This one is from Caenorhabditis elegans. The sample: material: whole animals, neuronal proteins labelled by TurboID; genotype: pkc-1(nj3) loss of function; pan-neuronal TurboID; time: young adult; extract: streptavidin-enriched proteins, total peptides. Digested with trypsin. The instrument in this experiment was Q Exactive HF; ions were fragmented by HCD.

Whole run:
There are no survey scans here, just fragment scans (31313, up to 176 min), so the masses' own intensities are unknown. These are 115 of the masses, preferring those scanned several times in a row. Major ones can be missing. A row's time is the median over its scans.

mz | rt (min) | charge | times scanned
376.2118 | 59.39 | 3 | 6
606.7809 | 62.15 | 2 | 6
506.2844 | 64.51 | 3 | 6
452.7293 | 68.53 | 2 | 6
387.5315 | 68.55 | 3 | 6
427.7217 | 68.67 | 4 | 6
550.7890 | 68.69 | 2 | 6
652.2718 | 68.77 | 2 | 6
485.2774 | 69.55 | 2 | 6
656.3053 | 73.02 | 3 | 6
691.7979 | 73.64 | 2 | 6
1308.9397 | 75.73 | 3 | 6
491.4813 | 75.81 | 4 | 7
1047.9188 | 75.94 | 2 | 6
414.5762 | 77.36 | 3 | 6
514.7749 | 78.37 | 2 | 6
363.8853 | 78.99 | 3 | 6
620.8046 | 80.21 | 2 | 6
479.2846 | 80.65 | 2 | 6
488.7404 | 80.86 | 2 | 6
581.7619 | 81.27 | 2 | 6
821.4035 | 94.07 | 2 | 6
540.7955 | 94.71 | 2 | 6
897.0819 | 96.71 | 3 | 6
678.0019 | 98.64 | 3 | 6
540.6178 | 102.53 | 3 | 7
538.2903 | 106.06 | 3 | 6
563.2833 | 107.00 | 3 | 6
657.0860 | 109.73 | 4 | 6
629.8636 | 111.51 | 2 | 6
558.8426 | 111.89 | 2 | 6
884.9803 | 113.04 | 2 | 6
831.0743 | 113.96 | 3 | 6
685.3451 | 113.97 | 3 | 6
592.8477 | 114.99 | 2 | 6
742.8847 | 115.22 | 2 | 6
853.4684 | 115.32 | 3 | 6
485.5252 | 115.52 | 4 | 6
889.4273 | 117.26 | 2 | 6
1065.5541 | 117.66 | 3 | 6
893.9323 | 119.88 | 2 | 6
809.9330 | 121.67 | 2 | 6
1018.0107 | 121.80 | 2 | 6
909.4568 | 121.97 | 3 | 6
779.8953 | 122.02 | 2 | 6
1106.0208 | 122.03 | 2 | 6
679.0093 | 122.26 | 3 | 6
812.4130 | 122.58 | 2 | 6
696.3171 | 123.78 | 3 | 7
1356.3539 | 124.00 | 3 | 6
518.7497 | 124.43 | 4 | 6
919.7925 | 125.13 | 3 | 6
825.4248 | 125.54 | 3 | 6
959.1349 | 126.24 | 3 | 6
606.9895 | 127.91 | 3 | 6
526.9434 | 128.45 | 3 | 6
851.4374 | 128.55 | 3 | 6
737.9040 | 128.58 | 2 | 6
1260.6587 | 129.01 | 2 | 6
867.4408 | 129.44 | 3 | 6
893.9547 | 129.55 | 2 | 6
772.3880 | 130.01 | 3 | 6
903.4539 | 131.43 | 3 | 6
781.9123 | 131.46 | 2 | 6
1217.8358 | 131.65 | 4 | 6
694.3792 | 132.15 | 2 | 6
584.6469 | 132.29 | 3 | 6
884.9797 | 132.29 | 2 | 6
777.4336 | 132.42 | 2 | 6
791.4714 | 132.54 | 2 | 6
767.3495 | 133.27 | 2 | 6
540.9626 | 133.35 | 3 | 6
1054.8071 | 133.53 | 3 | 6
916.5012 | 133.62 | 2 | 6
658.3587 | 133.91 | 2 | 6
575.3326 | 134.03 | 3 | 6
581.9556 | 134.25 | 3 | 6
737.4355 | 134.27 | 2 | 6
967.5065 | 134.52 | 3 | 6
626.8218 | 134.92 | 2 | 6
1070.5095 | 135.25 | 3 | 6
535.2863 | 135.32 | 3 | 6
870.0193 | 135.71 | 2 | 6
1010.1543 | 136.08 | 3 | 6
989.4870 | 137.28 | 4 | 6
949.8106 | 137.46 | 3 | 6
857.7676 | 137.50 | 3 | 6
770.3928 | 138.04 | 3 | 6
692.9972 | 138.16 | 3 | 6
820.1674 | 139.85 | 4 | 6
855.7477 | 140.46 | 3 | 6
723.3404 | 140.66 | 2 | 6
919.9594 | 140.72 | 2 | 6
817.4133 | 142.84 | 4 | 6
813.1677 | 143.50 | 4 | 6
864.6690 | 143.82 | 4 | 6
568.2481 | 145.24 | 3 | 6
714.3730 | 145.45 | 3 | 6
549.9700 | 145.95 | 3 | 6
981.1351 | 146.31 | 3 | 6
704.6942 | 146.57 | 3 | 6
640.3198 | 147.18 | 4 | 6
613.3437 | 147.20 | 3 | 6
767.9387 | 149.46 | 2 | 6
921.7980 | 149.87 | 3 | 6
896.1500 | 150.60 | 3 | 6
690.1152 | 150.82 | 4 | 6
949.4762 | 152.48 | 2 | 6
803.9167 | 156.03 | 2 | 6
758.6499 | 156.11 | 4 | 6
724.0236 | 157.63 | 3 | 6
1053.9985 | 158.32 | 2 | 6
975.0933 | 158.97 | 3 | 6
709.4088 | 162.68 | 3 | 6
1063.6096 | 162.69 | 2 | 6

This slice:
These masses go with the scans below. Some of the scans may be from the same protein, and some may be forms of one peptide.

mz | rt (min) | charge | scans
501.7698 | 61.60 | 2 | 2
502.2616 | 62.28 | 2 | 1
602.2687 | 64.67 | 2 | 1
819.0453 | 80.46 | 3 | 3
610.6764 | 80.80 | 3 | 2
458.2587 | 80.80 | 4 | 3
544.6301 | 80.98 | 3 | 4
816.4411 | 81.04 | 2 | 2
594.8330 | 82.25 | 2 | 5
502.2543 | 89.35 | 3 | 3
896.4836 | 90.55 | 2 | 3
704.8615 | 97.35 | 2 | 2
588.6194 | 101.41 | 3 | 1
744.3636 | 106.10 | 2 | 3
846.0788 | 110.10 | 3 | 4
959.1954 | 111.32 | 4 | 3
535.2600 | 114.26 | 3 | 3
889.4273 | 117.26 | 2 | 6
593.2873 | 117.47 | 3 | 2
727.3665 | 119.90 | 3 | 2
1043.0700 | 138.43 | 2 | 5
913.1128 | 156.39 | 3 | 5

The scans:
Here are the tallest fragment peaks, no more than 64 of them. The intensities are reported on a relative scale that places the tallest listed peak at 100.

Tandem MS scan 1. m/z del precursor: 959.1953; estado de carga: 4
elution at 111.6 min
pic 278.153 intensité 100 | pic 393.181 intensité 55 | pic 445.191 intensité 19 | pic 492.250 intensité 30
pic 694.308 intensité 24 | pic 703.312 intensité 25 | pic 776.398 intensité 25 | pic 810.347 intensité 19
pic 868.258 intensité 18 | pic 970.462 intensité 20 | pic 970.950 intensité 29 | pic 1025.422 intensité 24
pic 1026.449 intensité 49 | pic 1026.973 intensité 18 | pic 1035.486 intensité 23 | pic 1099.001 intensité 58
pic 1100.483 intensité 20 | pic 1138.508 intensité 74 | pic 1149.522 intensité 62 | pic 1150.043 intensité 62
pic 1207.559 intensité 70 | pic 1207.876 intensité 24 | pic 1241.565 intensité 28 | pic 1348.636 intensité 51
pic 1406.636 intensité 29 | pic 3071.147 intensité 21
Marked peaks: 278.153 = y(2) +MK, 393.181 = y(3) +D, 492.250 = y(4) +V, 776.398 = y(7) +NAV, 970.462 = y(16)(2+), 1099.001 = y(18)(2+) +EQ, 1149.522 = y(19)(2+) +T, 1348.636 = y(23)(2+), 445.191 = b(4), 1138.508 = b(10), 703.312 = b(13)-H2O(2+)
Possible peptides:
1) ITDDLEAHQDPSTLTEQEEQRVC[+57.0215]YAQNAVVDMK [fairly confident, 90%]

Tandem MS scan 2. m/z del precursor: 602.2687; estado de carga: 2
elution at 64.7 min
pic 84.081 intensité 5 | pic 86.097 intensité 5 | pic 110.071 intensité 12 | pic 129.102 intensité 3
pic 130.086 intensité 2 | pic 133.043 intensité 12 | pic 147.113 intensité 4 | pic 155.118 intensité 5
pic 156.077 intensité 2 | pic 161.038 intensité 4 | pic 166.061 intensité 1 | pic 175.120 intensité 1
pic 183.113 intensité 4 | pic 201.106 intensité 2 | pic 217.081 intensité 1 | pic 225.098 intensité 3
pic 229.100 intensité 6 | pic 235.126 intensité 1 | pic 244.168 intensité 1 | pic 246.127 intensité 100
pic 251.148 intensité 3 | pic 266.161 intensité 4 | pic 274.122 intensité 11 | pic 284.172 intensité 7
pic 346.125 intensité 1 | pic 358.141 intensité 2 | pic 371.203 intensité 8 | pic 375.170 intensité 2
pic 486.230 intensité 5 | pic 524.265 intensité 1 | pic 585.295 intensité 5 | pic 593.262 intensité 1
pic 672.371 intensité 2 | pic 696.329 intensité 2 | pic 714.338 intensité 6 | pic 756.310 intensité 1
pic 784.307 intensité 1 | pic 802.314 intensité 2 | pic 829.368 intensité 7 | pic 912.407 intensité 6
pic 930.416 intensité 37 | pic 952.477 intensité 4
Marked peaks: 147.113 = y(1) +K, 284.172 = y(2) +H, 371.203 = y(3) +S, 486.230 = y(4) +D, 585.295 = y(5) +V, 714.338 = y(6) +E, 829.368 = y(7) +D, 930.416 = y(8) +T, 274.122 = b(2) +C[+57.0215]I, 375.170 = b(3) +T, 129.102 = y(1)-H2O, 130.086 = y(1)-NH3, 266.161 = y(2)-H2O, 696.329 = y(6)-H2O, 912.407 = y(8)-H2O, 133.043 = a(1), 246.127 = a(2), 593.262 = parent-H2O(2+), 217.081 = int TD, 225.098 = int SH, 346.125 = int TDE, 84.081 = imm(K-NH3), 86.097 = imm(L/I), 110.071 = imm(H)
Possible peptides:
1) C[+57.0215]ITDEVDSHK [confident, 99%]

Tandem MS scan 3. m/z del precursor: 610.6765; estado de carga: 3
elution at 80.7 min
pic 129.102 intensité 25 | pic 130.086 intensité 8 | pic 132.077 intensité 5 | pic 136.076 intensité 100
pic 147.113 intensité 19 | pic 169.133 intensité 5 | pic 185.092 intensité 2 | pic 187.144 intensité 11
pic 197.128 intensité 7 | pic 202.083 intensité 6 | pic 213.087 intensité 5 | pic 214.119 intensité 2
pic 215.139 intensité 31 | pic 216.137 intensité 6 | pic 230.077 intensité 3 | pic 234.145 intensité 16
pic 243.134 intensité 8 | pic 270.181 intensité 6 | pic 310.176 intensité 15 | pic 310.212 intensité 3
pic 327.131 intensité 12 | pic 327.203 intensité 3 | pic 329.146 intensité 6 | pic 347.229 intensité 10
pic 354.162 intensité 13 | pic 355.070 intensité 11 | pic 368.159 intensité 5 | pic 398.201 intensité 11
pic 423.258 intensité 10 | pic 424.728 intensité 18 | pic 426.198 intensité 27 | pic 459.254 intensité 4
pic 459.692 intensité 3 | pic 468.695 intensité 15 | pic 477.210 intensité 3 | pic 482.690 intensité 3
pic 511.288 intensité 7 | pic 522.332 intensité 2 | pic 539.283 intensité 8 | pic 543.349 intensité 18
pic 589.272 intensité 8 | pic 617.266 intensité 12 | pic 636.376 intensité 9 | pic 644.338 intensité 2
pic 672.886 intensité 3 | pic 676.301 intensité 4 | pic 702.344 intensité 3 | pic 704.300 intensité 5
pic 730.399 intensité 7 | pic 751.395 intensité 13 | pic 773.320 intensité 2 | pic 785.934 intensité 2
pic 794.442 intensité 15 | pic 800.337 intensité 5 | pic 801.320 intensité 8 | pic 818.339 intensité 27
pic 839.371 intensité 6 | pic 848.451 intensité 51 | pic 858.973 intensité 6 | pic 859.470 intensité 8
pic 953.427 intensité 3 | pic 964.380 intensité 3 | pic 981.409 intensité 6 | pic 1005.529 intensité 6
Marked peaks: 147.113 = y(1) +K, 234.145 = y(2) +S, 347.229 = y(3) +L, 543.349 = y(5) +PV, 672.886 = y(12)(2+), 730.399 = y(13)(2+) +D, 794.442 = y(14)(2+) +K, 858.973 = y(15)(2+) +E, 243.134 = b(2) +LE, 644.338 = b(11)(2+), 129.102 = y(1)-H2O, 130.086 = y(1)-NH3, 216.137 = y(2)-H2O, 785.934 = y(14)-NH3(2+), 215.139 = a(2), 310.212 = int PVL, 136.076 = imm(Y), 859.470 = y(15)(2+) 13C
Possible peptides:
1) LEKDRLPANSYPVLSK [confident, 99%]

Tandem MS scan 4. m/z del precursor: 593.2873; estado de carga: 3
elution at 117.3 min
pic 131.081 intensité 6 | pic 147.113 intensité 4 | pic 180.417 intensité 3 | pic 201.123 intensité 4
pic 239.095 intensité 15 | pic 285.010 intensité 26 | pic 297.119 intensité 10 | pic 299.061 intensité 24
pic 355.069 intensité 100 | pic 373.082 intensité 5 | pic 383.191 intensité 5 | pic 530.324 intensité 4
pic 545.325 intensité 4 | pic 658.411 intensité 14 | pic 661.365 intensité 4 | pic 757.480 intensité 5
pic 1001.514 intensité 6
Marked peaks: 147.113 = y(1) +K, 530.324 = y(5), 661.365 = y(6) +M, 1001.514 = y(9) +PNE, 131.081 = a(2)
Possible peptides:
1) SASSAMELPNEMAQALK [fairly confident, 90%]

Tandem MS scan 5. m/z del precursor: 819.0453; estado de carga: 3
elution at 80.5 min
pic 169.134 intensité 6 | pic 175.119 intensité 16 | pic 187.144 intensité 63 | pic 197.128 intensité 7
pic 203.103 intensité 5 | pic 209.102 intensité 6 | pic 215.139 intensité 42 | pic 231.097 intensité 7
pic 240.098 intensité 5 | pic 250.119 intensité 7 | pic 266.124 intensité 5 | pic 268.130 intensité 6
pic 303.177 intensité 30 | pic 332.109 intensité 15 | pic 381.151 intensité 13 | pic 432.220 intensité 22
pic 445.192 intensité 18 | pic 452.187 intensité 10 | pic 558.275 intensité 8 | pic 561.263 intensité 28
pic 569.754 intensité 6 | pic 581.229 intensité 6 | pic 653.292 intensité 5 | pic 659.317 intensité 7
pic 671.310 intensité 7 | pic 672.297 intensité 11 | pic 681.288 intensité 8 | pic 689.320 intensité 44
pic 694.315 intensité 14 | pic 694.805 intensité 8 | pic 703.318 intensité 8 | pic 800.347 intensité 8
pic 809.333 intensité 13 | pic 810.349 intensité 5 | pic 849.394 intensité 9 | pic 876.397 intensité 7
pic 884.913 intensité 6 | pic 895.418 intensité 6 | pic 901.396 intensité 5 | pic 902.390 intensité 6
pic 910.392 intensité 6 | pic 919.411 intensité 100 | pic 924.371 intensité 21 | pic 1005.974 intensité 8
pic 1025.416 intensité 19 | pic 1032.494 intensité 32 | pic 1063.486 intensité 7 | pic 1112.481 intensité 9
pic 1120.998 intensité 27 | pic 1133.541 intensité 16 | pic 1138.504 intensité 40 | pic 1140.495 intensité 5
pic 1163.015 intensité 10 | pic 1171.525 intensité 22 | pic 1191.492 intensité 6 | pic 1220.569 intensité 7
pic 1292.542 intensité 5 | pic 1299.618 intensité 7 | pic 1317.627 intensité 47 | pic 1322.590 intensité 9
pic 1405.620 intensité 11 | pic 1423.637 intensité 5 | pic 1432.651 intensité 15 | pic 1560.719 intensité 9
Relative to scan 1, this peptide measures about 1378.64 Da lighter. Recurring here: that scan's b(4) and b(10). Shifted by that mass, divided by the ion's charge: scan 1's y(23)(2+) to 659.317 (y(11)(2+) here).
Marked peaks: 175.119 = y(1) +R, 303.177 = y(2) +Q, 432.220 = y(3) +E, 561.263 = y(4) +E, 689.320 = y(5) +Q, 919.411 = y(7) +TE, 1032.494 = y(8) +L, 1133.541 = y(9) +T, 1220.569 = y(10) +S, 1317.627 = y(11) +P, 659.317 = y(11)(2+), 1432.651 = y(12) +D, 1560.719 = y(13) +Q, 849.394 = y(14)(2+) +H, 884.913 = y(15)(2+) +A, 1005.974 = y(17)(2+) +LE, 1063.486 = y(18)(2+) +D, 1120.998 = y(19)(2+) +D, 1171.525 = y(20)(2+) +T, 215.139 = b(2) +IT, 445.192 = b(4) +DD, 558.275 = b(5) +L, 895.418 = b(8) +EAH, 1138.504 = b(10) +QD, 569.754 = b(10)(2+), 1322.590 = b(12) +PS, 1423.637 = b(13) +T, 671.310 = y(5)-H2O, 672.297 = y(5)-NH3, 800.347 = y(6)-H2O, 901.396 = y(7)-H2O, 902.390 = y(7)-NH3, 1299.618 = y(11)-H2O, 876.397 = y(15)-NH3(2+), 1112.481 = y(19)-NH3(2+), 1163.015 = y(20)-NH3(2+), 197.128 = b(2)-H2O, 1405.620 = b(13)-H2O, 703.318 = b(13)-H2O(2+), 187.144 = a(2), 203.103 = int TE-CO, 209.102 = int AH, 231.097 = int TE, 266.124 = int HQ, 332.109 = int TDD, 381.151 = int HQD, 452.187 = int AHQD
Possible peptides:
1) ITDDLEAHQDPSTLTEQEEQR [confident, 99%]

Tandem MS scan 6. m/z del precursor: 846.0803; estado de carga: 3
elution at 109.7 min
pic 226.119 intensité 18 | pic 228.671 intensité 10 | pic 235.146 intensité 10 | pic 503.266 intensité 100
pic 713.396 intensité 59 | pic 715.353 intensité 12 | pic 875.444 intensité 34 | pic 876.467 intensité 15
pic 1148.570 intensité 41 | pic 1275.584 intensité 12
Marked peaks: 503.266 = y(4), 713.396 = y(6) +PL, 876.467 = y(7) +Y, 1148.570 = y(10) +GNT, 715.353 = b(6), 1275.584 = b(12), 235.146 = a(2), 226.119 = int PQ
Possible peptides:
1) YVAMHISAEEGSIGNTYPLPQMK [fairly confident, 90%]

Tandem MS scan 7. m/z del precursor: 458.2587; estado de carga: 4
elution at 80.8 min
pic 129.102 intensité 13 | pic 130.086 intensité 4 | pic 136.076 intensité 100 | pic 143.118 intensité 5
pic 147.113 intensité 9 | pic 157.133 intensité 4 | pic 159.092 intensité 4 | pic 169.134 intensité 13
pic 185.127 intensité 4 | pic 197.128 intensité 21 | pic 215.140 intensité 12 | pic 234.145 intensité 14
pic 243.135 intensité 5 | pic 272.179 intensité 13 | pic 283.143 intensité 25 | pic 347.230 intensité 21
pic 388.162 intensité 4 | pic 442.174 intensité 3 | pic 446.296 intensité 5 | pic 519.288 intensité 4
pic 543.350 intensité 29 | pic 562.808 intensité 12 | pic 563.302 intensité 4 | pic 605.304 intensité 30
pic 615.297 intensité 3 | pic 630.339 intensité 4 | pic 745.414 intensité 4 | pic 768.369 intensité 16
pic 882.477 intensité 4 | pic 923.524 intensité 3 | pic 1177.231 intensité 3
The same neutral mass as scan 3, in a different charge state and at about the same time. Recurring here: scan 3's b(2), y(1), y(2), y(3) and y(5).
Marked peaks: 147.113 = y(1) +K, 234.145 = y(2) +S, 347.230 = y(3) +L, 446.296 = y(4) +V, 543.350 = y(5) +P, 272.179 = y(5)(2+), 243.135 = b(2) +LE, 923.524 = b(8), 519.288 = b(9)(2+) +N, 562.808 = b(10)(2+) +S, 129.102 = y(1)-H2O, 130.086 = y(1)-NH3, 215.140 = a(2), 169.134 = int PV-CO, 197.128 = int PV, 136.076 = imm(Y)
Possible peptides:
1) LEKDRLPANSYPVLSK [confident, 99%]

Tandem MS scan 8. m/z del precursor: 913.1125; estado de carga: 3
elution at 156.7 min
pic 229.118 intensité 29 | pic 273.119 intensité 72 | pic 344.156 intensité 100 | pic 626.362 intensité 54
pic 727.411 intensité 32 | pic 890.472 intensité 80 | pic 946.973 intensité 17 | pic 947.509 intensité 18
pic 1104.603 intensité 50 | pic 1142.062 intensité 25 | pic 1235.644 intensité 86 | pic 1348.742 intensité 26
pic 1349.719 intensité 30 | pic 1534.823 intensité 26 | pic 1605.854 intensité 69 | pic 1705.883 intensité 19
Marked peaks: 626.362 = y(5), 727.411 = y(6) +T, 890.472 = y(7) +Y, 1104.603 = y(9) +TL, 1235.644 = y(10) +M, 1605.854 = y(13) +AWI, 273.119 = b(3) +SAN, 344.156 = b(4) +A
Possible peptides:
1) SANALNNC[+57.0215]GMVAWIMTLYTPEKPR [fairly confident, 90%]

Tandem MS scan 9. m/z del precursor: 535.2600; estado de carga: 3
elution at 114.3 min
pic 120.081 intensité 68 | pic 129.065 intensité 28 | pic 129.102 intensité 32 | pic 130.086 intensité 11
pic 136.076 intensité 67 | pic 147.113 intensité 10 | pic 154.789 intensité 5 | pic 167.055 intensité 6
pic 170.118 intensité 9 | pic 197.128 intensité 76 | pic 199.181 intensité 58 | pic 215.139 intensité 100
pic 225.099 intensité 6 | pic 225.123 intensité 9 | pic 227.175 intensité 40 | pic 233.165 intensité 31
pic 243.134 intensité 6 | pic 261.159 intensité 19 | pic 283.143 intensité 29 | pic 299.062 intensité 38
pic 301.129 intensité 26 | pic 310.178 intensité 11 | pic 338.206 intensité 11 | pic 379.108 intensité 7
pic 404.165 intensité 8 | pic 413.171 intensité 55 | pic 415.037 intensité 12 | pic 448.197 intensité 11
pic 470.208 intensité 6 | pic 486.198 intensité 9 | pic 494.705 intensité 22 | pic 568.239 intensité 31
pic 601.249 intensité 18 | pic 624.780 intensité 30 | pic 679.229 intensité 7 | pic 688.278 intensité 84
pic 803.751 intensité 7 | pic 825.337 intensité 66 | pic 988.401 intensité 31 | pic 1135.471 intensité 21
Marked peaks: 147.113 = y(1) +K, 310.178 = y(2) +Y, 470.208 = y(3) +C[+57.0215], 601.249 = y(4) +M, 301.129 = y(4)(2+), 688.278 = y(5) +S, 825.337 = y(6) +H, 413.171 = y(6)(2+), 988.401 = y(7) +Y, 494.705 = y(7)(2+), 1135.471 = y(8) +F, 568.239 = y(8)(2+), 624.780 = y(9)(2+) +L, 243.134 = b(2) +EI, 129.102 = y(1)-H2O, 130.086 = y(1)-NH3, 404.165 = y(6)-H2O(2+), 225.123 = b(2)-H2O, 338.206 = b(3)-H2O, 215.139 = a(2), 199.181 = int IL-CO, 225.099 = int HS, 227.175 = int IL, 233.165 = int LF-CO, 261.159 = int LF, 379.108 = int SMC[+57.0215], 448.197 = int FYH, 120.081 = imm(F), 136.076 = imm(Y)
Possible peptides:
1) EILLFYHSMC[+57.0215]YK [confident, 99%]

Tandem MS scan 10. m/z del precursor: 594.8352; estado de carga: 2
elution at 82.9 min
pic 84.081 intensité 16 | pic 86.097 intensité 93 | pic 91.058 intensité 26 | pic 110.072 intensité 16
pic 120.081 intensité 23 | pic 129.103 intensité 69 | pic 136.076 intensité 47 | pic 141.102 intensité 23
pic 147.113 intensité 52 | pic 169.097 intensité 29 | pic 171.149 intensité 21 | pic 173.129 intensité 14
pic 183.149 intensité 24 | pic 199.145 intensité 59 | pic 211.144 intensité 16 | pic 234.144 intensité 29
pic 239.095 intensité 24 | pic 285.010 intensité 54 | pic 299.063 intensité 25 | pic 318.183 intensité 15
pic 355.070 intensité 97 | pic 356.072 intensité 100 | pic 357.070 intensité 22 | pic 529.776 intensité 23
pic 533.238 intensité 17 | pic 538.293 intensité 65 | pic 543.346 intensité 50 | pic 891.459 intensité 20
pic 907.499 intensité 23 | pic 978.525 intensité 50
Relative to scan 7, the neutral mass is about 641.35 Da lighter. Recurring here: scan 7's y(1), y(2) and y(5).
Marked peaks: 147.113 = y(1) +K, 234.144 = y(2) +S, 543.346 = y(5) +PVL, 978.525 = y(9), 538.293 = y(10)(2+) +P, 211.144 = b(2) +LP, 129.103 = y(1)-H2O, 529.776 = y(10)-NH3(2+), 183.149 = a(2), 141.102 = int PA-CO, 169.097 = int PA, 533.238 = int PANSY, 84.081 = imm(K-NH3), 86.097 = imm(L/I), 136.076 = imm(Y)
Possible peptides:
1) LPANSYPVLSK [confident, 99%]

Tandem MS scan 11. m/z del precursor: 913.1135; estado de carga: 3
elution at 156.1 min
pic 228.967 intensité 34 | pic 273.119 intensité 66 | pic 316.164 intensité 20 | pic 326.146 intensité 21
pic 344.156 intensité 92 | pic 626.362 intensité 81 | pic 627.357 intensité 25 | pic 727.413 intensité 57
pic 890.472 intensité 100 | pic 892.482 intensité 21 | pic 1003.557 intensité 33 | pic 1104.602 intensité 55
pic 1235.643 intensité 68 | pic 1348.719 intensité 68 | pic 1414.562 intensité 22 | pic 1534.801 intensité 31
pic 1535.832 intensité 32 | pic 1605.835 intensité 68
Same precursor as scan 8. Shared peaks include scan 8's b(3), b(4), y(5), y(6), y(7), y(9), y(10) and y(13).
Marked peaks: 626.362 = y(5), 727.413 = y(6) +T, 890.472 = y(7) +Y, 1003.557 = y(8) +L, 1104.602 = y(9) +T, 1235.643 = y(10) +M, 1348.719 = y(11) +I, 1534.801 = y(12) +W, 1605.835 = y(13) +A, 273.119 = b(3) +SAN, 344.156 = b(4) +A, 326.146 = b(4)-H2O
Possible peptides:
1) SANALNNC[+57.0215]GMVAWIMTLYTPEKPR [fairly confident, 90%]

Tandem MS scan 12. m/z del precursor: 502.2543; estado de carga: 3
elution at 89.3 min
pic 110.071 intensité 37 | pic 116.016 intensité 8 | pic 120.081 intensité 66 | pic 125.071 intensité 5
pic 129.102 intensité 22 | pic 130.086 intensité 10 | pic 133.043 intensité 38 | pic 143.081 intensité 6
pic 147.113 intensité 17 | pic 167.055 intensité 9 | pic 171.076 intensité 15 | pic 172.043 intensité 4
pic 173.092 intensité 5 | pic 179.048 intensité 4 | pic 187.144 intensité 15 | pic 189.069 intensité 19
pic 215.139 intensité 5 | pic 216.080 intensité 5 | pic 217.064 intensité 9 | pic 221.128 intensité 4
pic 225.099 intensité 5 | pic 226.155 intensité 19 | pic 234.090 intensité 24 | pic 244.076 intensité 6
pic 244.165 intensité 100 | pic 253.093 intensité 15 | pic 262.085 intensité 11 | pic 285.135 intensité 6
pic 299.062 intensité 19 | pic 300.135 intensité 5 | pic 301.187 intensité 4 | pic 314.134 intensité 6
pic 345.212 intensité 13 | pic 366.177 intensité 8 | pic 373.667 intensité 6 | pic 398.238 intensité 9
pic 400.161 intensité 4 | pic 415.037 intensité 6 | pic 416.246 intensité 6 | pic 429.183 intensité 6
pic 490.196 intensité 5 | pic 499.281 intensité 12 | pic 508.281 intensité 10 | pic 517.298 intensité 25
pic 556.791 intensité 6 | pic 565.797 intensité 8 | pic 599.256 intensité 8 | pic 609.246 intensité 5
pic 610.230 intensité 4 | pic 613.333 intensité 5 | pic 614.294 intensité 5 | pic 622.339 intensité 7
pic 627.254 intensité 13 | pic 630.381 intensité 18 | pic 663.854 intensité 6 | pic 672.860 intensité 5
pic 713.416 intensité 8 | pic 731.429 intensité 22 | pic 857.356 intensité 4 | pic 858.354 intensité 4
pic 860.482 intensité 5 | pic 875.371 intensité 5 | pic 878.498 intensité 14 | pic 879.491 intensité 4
Marked peaks: 147.113 = y(1) +K, 244.165 = y(2) +P, 345.212 = y(3) +T, 416.246 = y(4) +A, 517.298 = y(5) +T, 630.381 = y(6) +L, 731.429 = y(7) +T, 878.498 = y(8) +F, 508.281 = y(9)(2+) +H, 565.797 = y(10)(2+) +D, 622.339 = y(11)(2+) +I, 672.860 = y(12)(2+) +T, 262.085 = b(2) +C[+57.0215]T, 490.196 = b(4) +ID, 627.254 = b(5) +H, 314.134 = b(5)(2+), 875.371 = b(7) +FT, 129.102 = y(1)-H2O, 130.086 = y(1)-NH3, 226.155 = y(2)-H2O, 398.238 = y(4)-H2O, 713.416 = y(7)-H2O, 860.482 = y(8)-H2O, 556.791 = y(10)-H2O(2+), 613.333 = y(11)-H2O(2+), 663.854 = y(12)-H2O(2+), 244.076 = b(2)-H2O, 609.246 = b(5)-H2O, 857.356 = b(7)-H2O, 429.183 = b(7)-H2O(2+), 133.043 = a(1), 234.090 = a(2), 599.256 = a(5), 173.092 = int TA, 187.144 = int TI-CO, 215.139 = int TI, 225.099 = int DH-CO, 253.093 = int DH, 285.135 = int HF, 366.177 = int IDH, 400.161 = int DHF, 110.071 = imm(H), 120.081 = imm(F)
Possible peptides:
1) C[+57.0215]TIDHFTLTATPK [confident, 99%]

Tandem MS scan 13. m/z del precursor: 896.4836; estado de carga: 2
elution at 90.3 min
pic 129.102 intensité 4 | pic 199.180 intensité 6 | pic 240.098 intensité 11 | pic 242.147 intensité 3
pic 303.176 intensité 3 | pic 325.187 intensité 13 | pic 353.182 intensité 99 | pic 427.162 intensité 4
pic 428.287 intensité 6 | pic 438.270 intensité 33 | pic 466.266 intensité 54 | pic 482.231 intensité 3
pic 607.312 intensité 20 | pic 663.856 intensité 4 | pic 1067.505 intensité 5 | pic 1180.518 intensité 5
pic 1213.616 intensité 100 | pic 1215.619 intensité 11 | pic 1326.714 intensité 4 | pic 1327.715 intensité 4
Marked peaks: 1213.616 = y(11), 607.312 = y(11)(2+), 663.856 = y(12)(2+) +I, 240.098 = b(2) +[-17.0265]-QQ, 353.182 = b(3) +L, 466.266 = b(4) +I, 129.102 = y(1)-H2O, 325.187 = a(3), 438.270 = a(4)
Possible peptides:
1) [-17.0265]-QQLIIPGNNAEEVQKK [fairly confident, 90%]

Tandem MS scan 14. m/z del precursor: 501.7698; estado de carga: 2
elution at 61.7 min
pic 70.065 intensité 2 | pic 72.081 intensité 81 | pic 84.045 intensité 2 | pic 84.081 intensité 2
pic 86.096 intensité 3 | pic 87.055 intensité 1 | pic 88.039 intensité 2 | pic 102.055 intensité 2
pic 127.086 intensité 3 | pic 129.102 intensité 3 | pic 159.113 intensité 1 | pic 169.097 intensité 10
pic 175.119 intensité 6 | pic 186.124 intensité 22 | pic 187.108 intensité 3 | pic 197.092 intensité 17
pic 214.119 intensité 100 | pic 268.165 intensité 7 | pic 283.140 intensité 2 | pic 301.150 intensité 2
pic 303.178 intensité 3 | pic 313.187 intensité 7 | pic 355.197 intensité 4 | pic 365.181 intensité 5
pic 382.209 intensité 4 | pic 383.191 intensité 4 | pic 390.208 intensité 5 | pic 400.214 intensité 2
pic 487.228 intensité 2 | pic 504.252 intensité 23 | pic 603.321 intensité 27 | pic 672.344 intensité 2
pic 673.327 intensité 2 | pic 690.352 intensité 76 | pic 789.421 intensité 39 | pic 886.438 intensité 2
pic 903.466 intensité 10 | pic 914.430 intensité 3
Marked peaks: 175.119 = y(1) +R, 303.178 = y(3) +GA, 390.208 = y(4) +S, 504.252 = y(5) +N, 603.321 = y(6) +V, 690.352 = y(7) +S, 789.421 = y(8) +V, 903.466 = y(9) +N, 214.119 = b(2) +VN, 313.187 = b(3) +V, 400.214 = b(4) +S, 487.228 = y(5)-NH3, 672.344 = y(7)-H2O, 673.327 = y(7)-NH3, 886.438 = y(9)-NH3, 197.092 = b(2)-NH3, 382.209 = b(4)-H2O, 383.191 = b(4)-NH3, 186.124 = a(2), 159.113 = int VS-CO, 169.097 = int VS-H2O, 187.108 = int VS, 283.140 = int NVS-H2O, 301.150 = int NVS, 72.081 = imm(V), 87.055 = imm(N)
Possible peptides:
1) VNVSVNSGAR [confident, 99%]

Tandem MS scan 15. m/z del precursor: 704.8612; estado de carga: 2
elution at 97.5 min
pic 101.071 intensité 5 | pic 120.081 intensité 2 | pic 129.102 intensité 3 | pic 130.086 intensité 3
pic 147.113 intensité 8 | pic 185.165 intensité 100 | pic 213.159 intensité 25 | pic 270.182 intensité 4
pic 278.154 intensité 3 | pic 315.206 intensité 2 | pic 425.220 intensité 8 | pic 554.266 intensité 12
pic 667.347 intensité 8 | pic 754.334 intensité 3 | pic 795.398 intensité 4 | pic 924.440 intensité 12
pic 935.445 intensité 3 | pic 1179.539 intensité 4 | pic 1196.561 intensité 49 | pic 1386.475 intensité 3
Marked peaks: 147.113 = y(1) +K, 278.154 = y(2) +M, 425.220 = y(3) +F, 554.266 = y(4) +E, 667.347 = y(5) +L, 795.398 = y(6) +Q, 924.440 = y(7) +E, 1196.561 = y(10) +GSQ, 213.159 = b(2) +VI, 270.182 = b(3) +G, 129.102 = y(1)-H2O, 130.086 = y(1)-NH3, 1179.539 = y(10)-NH3, 185.165 = a(2), 101.071 = imm(Q), 120.081 = imm(F)
Possible peptides:
1) VIGSQEQLEFMK [confident, 99%]

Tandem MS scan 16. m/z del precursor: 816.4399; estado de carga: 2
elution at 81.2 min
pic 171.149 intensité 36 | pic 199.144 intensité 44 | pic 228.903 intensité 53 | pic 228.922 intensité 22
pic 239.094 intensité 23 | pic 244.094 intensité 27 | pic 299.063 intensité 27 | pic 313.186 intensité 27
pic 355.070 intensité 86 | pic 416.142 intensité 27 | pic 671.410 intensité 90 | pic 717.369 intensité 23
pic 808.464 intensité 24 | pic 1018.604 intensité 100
Marked peaks: 671.410 = y(7), 808.464 = y(8) +H, 1018.604 = y(10) +PI, 717.369 = y(14)(2+), 199.144 = b(2) +VV, 313.186 = b(3) +N, 171.149 = a(2), 244.094 = int NE, 416.142 = int NEGD
Possible peptides:
1) VVNEGDPIHPGSVLAK [fairly confident, 90%]

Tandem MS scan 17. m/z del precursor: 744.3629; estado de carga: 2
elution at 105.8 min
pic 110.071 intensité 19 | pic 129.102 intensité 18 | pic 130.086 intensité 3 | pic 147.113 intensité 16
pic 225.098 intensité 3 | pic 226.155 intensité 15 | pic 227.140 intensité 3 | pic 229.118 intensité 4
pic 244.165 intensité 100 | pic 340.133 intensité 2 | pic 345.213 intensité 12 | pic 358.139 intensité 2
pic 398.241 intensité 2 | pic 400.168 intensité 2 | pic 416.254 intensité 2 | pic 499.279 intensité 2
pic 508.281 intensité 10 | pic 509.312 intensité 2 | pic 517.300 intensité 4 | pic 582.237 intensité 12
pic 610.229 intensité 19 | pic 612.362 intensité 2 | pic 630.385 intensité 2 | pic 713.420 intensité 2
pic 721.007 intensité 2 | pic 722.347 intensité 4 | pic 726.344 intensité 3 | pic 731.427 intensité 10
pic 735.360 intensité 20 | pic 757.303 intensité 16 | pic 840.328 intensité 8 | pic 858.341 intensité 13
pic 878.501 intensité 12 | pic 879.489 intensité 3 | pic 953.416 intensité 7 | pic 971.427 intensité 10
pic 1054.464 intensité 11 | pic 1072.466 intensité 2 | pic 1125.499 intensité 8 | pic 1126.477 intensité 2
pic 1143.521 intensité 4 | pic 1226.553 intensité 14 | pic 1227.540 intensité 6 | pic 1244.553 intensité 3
Against scan 12, the neutral mass is about 17.03 Da lighter. Shared peaks include that scan's y(2), y(3), y(4), y(5), y(6), y(7), y(8) and y(9)(2+). Moved by the same mass: scan 12's b(5) to 610.229, b(7) to 858.341.
Marked peaks: 147.113 = y(1) +K, 244.165 = y(2) +P, 345.213 = y(3) +T, 416.254 = y(4) +A, 517.300 = y(5) +T, 630.385 = y(6) +L, 731.427 = y(7) +T, 878.501 = y(8) +F, 508.281 = y(9)(2+) +H, 358.139 = b(3) +C[+39.9949]TI, 610.229 = b(5) +DH, 757.303 = b(6) +F, 858.341 = b(7) +T, 971.427 = b(8) +L, 1072.466 = b(9) +T, 1143.521 = b(10) +A, 1244.553 = b(11) +T, 129.102 = y(1)-H2O, 130.086 = y(1)-NH3, 226.155 = y(2)-H2O, 227.140 = y(2)-NH3, 398.241 = y(4)-H2O, 499.279 = y(5)-H2O, 612.362 = y(6)-H2O, 713.420 = y(7)-H2O, 340.133 = b(3)-H2O, 840.328 = b(7)-H2O, 953.416 = b(8)-H2O, 1054.464 = b(9)-H2O, 1125.499 = b(10)-H2O, 1226.553 = b(11)-H2O, 582.237 = a(5), 735.360 = parent-H2O(2+), 229.118 = int ID, 110.071 = imm(H)
Possible peptides:
1) C[+39.9949]TIDHFTLTATPK [leaning, 70%]

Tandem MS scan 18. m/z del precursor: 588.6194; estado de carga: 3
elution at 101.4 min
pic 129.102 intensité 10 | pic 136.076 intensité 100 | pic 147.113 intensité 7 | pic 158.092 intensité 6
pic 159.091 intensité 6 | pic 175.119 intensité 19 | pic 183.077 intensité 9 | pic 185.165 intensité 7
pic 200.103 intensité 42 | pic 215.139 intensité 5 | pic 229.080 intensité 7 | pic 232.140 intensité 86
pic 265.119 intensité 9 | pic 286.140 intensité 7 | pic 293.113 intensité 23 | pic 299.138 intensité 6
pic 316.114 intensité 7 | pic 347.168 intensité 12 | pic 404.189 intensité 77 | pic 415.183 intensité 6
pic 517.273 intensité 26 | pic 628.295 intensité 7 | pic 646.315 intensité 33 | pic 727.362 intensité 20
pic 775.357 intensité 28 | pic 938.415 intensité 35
Marked peaks: 175.119 = y(1) +R, 232.140 = y(2) +G, 347.168 = y(3) +N[+0.9840], 404.189 = y(4) +G, 517.273 = y(5) +L, 646.315 = y(6) +E, 775.357 = y(7) +E, 938.415 = y(8) +Y, 200.103 = b(2) +AQ, 628.295 = b(6), 727.362 = b(7) +V, 158.092 = y(1)-NH3, 183.077 = b(2)-NH3, 265.119 = int YE-CO, 286.140 = int GEV, 293.113 = int YE, 316.114 = int EGE, 415.183 = int EGEV, 136.076 = imm(Y)
Possible peptides:
1) AQIEGEVVYEELGN[+0.9840]GR [confident, 99%]

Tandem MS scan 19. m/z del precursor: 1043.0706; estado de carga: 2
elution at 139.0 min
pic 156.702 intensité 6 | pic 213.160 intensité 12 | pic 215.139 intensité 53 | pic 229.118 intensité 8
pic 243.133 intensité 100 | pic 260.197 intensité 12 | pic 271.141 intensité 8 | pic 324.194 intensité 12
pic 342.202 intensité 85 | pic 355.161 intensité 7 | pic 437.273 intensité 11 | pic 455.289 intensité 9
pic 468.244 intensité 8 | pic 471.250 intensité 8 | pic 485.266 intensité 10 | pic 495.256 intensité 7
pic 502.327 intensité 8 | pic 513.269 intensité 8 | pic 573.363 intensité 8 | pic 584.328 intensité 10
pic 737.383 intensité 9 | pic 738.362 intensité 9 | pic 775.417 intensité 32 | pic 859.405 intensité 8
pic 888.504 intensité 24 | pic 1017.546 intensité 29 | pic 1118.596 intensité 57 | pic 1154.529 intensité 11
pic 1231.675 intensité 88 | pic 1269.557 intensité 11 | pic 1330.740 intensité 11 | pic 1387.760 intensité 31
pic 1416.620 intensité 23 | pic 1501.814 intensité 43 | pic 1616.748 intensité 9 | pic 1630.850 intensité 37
Marked peaks: 260.197 = y(2) +LK, 502.327 = y(4) +EI, 573.363 = y(5) +A, 775.417 = y(7) +SD, 888.504 = y(8) +I, 1017.546 = y(9) +E, 1118.596 = y(10) +T, 1231.675 = y(11) +L, 1330.740 = y(12) +V, 1387.760 = y(13) +G, 1501.814 = y(14) +N, 1630.850 = y(15) +E, 243.133 = b(2) +EL, 342.202 = b(3) +V, 455.289 = b(4) +L, 584.328 = b(5) +E, 324.194 = b(3)-H2O, 437.273 = b(4)-H2O, 737.383 = b(7)-H2O, 738.362 = b(7)-NH3, 215.139 = a(2), 213.160 = int LV, 271.141 = int NGV
Possible peptides:
1) ELVLENGVLTEISDAEILK [confident, 99%]
Probably mixed in: VEIESLFDGEDFSETLTR [z=2] - 229.118 = b(2), 1154.529 = y(10), 1269.557 = y(11), 1416.620 = y(12), 1616.748 = y(14)

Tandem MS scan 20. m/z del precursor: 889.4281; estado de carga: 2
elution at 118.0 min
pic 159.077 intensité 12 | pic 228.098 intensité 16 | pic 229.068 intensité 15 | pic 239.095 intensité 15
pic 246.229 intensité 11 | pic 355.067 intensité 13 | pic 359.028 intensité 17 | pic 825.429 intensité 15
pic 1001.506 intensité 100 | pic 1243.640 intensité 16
Marked peaks: 1001.506 = y(9), 1243.640 = y(11) +EL, 159.077 = b(2) +SA, 228.098 = b(3)-H2O
Possible peptides:
1) SASSAMELPNEMAQALK [tentative, 60%]

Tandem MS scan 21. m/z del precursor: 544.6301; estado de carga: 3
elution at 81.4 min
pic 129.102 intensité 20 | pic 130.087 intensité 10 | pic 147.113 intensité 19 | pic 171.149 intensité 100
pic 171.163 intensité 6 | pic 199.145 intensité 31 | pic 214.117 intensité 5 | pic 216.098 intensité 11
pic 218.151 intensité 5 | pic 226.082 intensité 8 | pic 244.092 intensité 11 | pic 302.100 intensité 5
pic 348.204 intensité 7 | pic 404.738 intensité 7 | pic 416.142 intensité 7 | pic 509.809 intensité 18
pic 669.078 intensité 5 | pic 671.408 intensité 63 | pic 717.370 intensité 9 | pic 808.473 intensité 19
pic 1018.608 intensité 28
The same neutral mass as scan 16, in a different charge state and at about the same time. Shared peaks include that scan's b(2), y(7), y(8), y(10) and y(14)(2+).
Marked peaks: 147.113 = y(1) +K, 218.151 = y(2) +A, 671.408 = y(7), 808.473 = y(8) +H, 404.738 = y(8)(2+), 1018.608 = y(10) +PI, 509.809 = y(10)(2+), 717.370 = y(14)(2+), 199.145 = b(2) +VV, 129.102 = y(1)-H2O, 130.087 = y(1)-NH3, 171.149 = a(2), 216.098 = int NE-CO, 226.082 = int NE-H2O, 244.092 = int NE, 302.100 = int EGD, 348.204 = int PIH, 416.142 = int NEGD
Possible peptides:
1) VVNEGDPIHPGSVLAK [fairly confident, 90%]

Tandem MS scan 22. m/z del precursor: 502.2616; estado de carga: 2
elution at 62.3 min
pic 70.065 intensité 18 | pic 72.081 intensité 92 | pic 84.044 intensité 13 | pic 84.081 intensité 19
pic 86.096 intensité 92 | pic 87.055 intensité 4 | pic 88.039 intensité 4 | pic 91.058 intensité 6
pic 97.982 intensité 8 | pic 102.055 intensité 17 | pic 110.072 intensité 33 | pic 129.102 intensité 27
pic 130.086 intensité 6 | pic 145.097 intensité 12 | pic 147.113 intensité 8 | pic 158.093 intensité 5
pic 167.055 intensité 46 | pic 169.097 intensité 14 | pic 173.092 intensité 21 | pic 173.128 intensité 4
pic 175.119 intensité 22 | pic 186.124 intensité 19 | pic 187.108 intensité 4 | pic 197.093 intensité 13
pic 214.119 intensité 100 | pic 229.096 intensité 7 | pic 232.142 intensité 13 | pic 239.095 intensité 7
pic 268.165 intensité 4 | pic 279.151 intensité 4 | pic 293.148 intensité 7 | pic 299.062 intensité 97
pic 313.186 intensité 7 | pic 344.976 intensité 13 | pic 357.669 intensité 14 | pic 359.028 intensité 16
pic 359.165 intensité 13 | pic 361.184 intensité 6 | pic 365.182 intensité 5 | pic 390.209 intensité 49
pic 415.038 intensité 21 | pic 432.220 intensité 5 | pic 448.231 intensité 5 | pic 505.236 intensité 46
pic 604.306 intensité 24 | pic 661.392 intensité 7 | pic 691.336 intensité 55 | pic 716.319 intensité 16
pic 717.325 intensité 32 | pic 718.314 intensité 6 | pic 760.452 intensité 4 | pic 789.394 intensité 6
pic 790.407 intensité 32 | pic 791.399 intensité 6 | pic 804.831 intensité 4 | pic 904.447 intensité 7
Compared with scan 14, this peptide measures about 0.98 Da heavier. The peaks in common include that scan's b(2), b(3), y(1) and y(4). Shifted by that mass: scan 14's y(5) to 505.236, y(6) to 604.306, y(7) to 691.336, y(8) to 790.407, y(9) to 904.447.
Marked peaks: 175.119 = y(1) +R, 390.209 = y(4) +SGA, 505.236 = y(5) +N[+0.9840], 604.306 = y(6) +V, 691.336 = y(7) +S, 790.407 = y(8) +V, 904.447 = y(9) +N, 214.119 = b(2) +VN, 313.186 = b(3) +V, 158.093 = y(1)-NH3, 197.093 = b(2)-NH3, 186.124 = a(2), 169.097 = int VS-H2O, 187.108 = int VS, 72.081 = imm(V), 87.055 = imm(N)
Possible peptides:
1) VNVSVN[+0.9840]SGAR [confident, 99%]

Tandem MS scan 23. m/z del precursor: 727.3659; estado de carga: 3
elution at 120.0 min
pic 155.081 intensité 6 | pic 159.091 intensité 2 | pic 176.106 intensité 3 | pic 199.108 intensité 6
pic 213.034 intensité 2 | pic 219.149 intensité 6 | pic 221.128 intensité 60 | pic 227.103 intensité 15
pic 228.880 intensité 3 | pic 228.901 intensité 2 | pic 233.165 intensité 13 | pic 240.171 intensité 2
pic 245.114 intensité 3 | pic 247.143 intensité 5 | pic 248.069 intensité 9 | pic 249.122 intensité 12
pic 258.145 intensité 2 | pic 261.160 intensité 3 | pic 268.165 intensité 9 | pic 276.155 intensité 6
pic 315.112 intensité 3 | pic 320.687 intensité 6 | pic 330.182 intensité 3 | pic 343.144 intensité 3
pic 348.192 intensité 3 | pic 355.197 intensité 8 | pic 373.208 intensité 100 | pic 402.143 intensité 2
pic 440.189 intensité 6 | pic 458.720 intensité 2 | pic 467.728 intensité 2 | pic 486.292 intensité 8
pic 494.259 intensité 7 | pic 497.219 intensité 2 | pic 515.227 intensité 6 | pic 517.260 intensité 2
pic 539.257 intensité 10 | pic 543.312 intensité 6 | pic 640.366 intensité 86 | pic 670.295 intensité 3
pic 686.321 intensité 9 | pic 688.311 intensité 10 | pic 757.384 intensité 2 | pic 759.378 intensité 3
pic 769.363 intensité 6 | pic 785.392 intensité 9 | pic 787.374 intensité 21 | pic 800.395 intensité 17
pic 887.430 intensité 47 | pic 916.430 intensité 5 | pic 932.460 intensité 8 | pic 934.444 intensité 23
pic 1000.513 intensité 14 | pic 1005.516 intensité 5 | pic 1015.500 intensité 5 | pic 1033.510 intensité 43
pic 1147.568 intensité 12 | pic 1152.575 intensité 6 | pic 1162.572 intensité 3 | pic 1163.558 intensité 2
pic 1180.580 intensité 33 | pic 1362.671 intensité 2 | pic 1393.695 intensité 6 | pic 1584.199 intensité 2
Marked peaks: 276.155 = y(2) +EK, 373.208 = y(3) +P, 486.292 = y(4) +L, 543.312 = y(5) +G, 640.366 = y(6) +P, 320.687 = y(6)(2+), 800.395 = y(7) +C[+57.0215], 887.430 = y(8) +S, 1000.513 = y(9) +I, 249.122 = b(2) +TF, 688.311 = b(6), 787.374 = b(7) +V, 934.444 = b(8) +F, 467.728 = b(8)(2+), 1033.510 = b(9) +V, 517.260 = b(9)(2+), 1180.580 = b(10) +F, 258.145 = y(2)-H2O, 355.197 = y(3)-H2O, 670.295 = b(6)-H2O, 769.363 = b(7)-H2O, 916.430 = b(8)-H2O, 458.720 = b(8)-H2O(2+), 1015.500 = b(9)-H2O, 1162.572 = b(10)-H2O, 1163.558 = b(10)-NH3, 221.128 = a(2), 759.378 = a(7), 1005.516 = a(9), 155.081 = int PG, 199.108 = int PE-CO, 219.149 = int VF-CO, 227.103 = int PE, 233.165 = int FI-CO, 247.143 = int VF, 248.069 = int SC[+57.0215], 261.160 = int FI, 268.165 = int PGL, 315.112 = int C[+57.0215]PG, 330.182 = int FIS-H2O, 348.192 = int FIS, 402.143 = int SC[+57.0215]PG, 440.189 = int TSNH, 494.259 = int PGLPE
Possible peptides:
1) TFTSNHVFVFISC[+57.0215]PGLPEK [confident, 99%]

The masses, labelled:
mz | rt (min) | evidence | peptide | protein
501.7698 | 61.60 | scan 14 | VNVSVNSGAR | pod-2
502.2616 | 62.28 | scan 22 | VNVSVN[+0.9840]SGAR | pod-2
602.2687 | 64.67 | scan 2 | C[+57.0215]ITDEVDSHK | pod-2
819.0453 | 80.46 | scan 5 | ITDDLEAHQDPSTLTEQEEQR | pod-2
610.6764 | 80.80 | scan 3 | LEKDRLPANSYPVLSK | pod-2
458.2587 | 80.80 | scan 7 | LEKDRLPANSYPVLSK | pod-2
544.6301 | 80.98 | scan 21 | VVNEGDPIHPGSVLAK | pod-2
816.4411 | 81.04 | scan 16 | VVNEGDPIHPGSVLAK | pod-2
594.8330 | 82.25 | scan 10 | LPANSYPVLSK | pod-2
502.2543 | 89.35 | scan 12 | C[+57.0215]TIDHFTLTATPK | pod-2
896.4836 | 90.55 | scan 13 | [-17.0265]-QQLIIPGNNAEEVQKK | pod-2
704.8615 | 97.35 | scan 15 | VIGSQEQLEFMK | pod-2
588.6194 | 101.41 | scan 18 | AQIEGEVVYEELGN[+0.9840]GR | pod-2
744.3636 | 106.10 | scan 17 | C[+39.9949]TIDHFTLTATPK (uncertain) | pod-2, if the peptide is right
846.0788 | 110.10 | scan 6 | YVAMHISAEEGSIGNTYPLPQMK | pod-2
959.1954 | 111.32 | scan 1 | ITDDLEAHQDPSTLTEQEEQRVC[+57.0215]YAQNAVVDMK | pod-2
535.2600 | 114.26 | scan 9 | EILLFYHSMC[+57.0215]YK | pod-2
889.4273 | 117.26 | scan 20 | SASSAMELPNEMAQALK (uncertain) | pod-2, if the peptide is right
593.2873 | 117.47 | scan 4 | SASSAMELPNEMAQALK | pod-2
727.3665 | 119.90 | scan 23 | TFTSNHVFVFISC[+57.0215]PGLPEK | pod-2
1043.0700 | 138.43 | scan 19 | ELVLENGVLTEISDAEILK | pod-2
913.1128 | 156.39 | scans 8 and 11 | SANALNNC[+57.0215]GMVAWIMTLYTPEKPR | pod-2

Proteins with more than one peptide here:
- Scans 1, 2, 3, 4, 5, 6, 7, 8, 9, 10, 11, 12, 13, 14, 15, 16, 18, 19, 21, 22 and 23: 17 peptides of Acetyl-CoA carboxylase (pod-2, H2L0M0). These scans cover residues 849-864, 1035-1046, 1101-1136, 1196-1228, 1262-1277, 1300-1315, 1344-1374, 1376-1385, 1471-1487, 1499-1517, 1520-1543, 1584-1593 and 1629-1644 of its 2165 residues. Scans 17 and 20 may belong here too.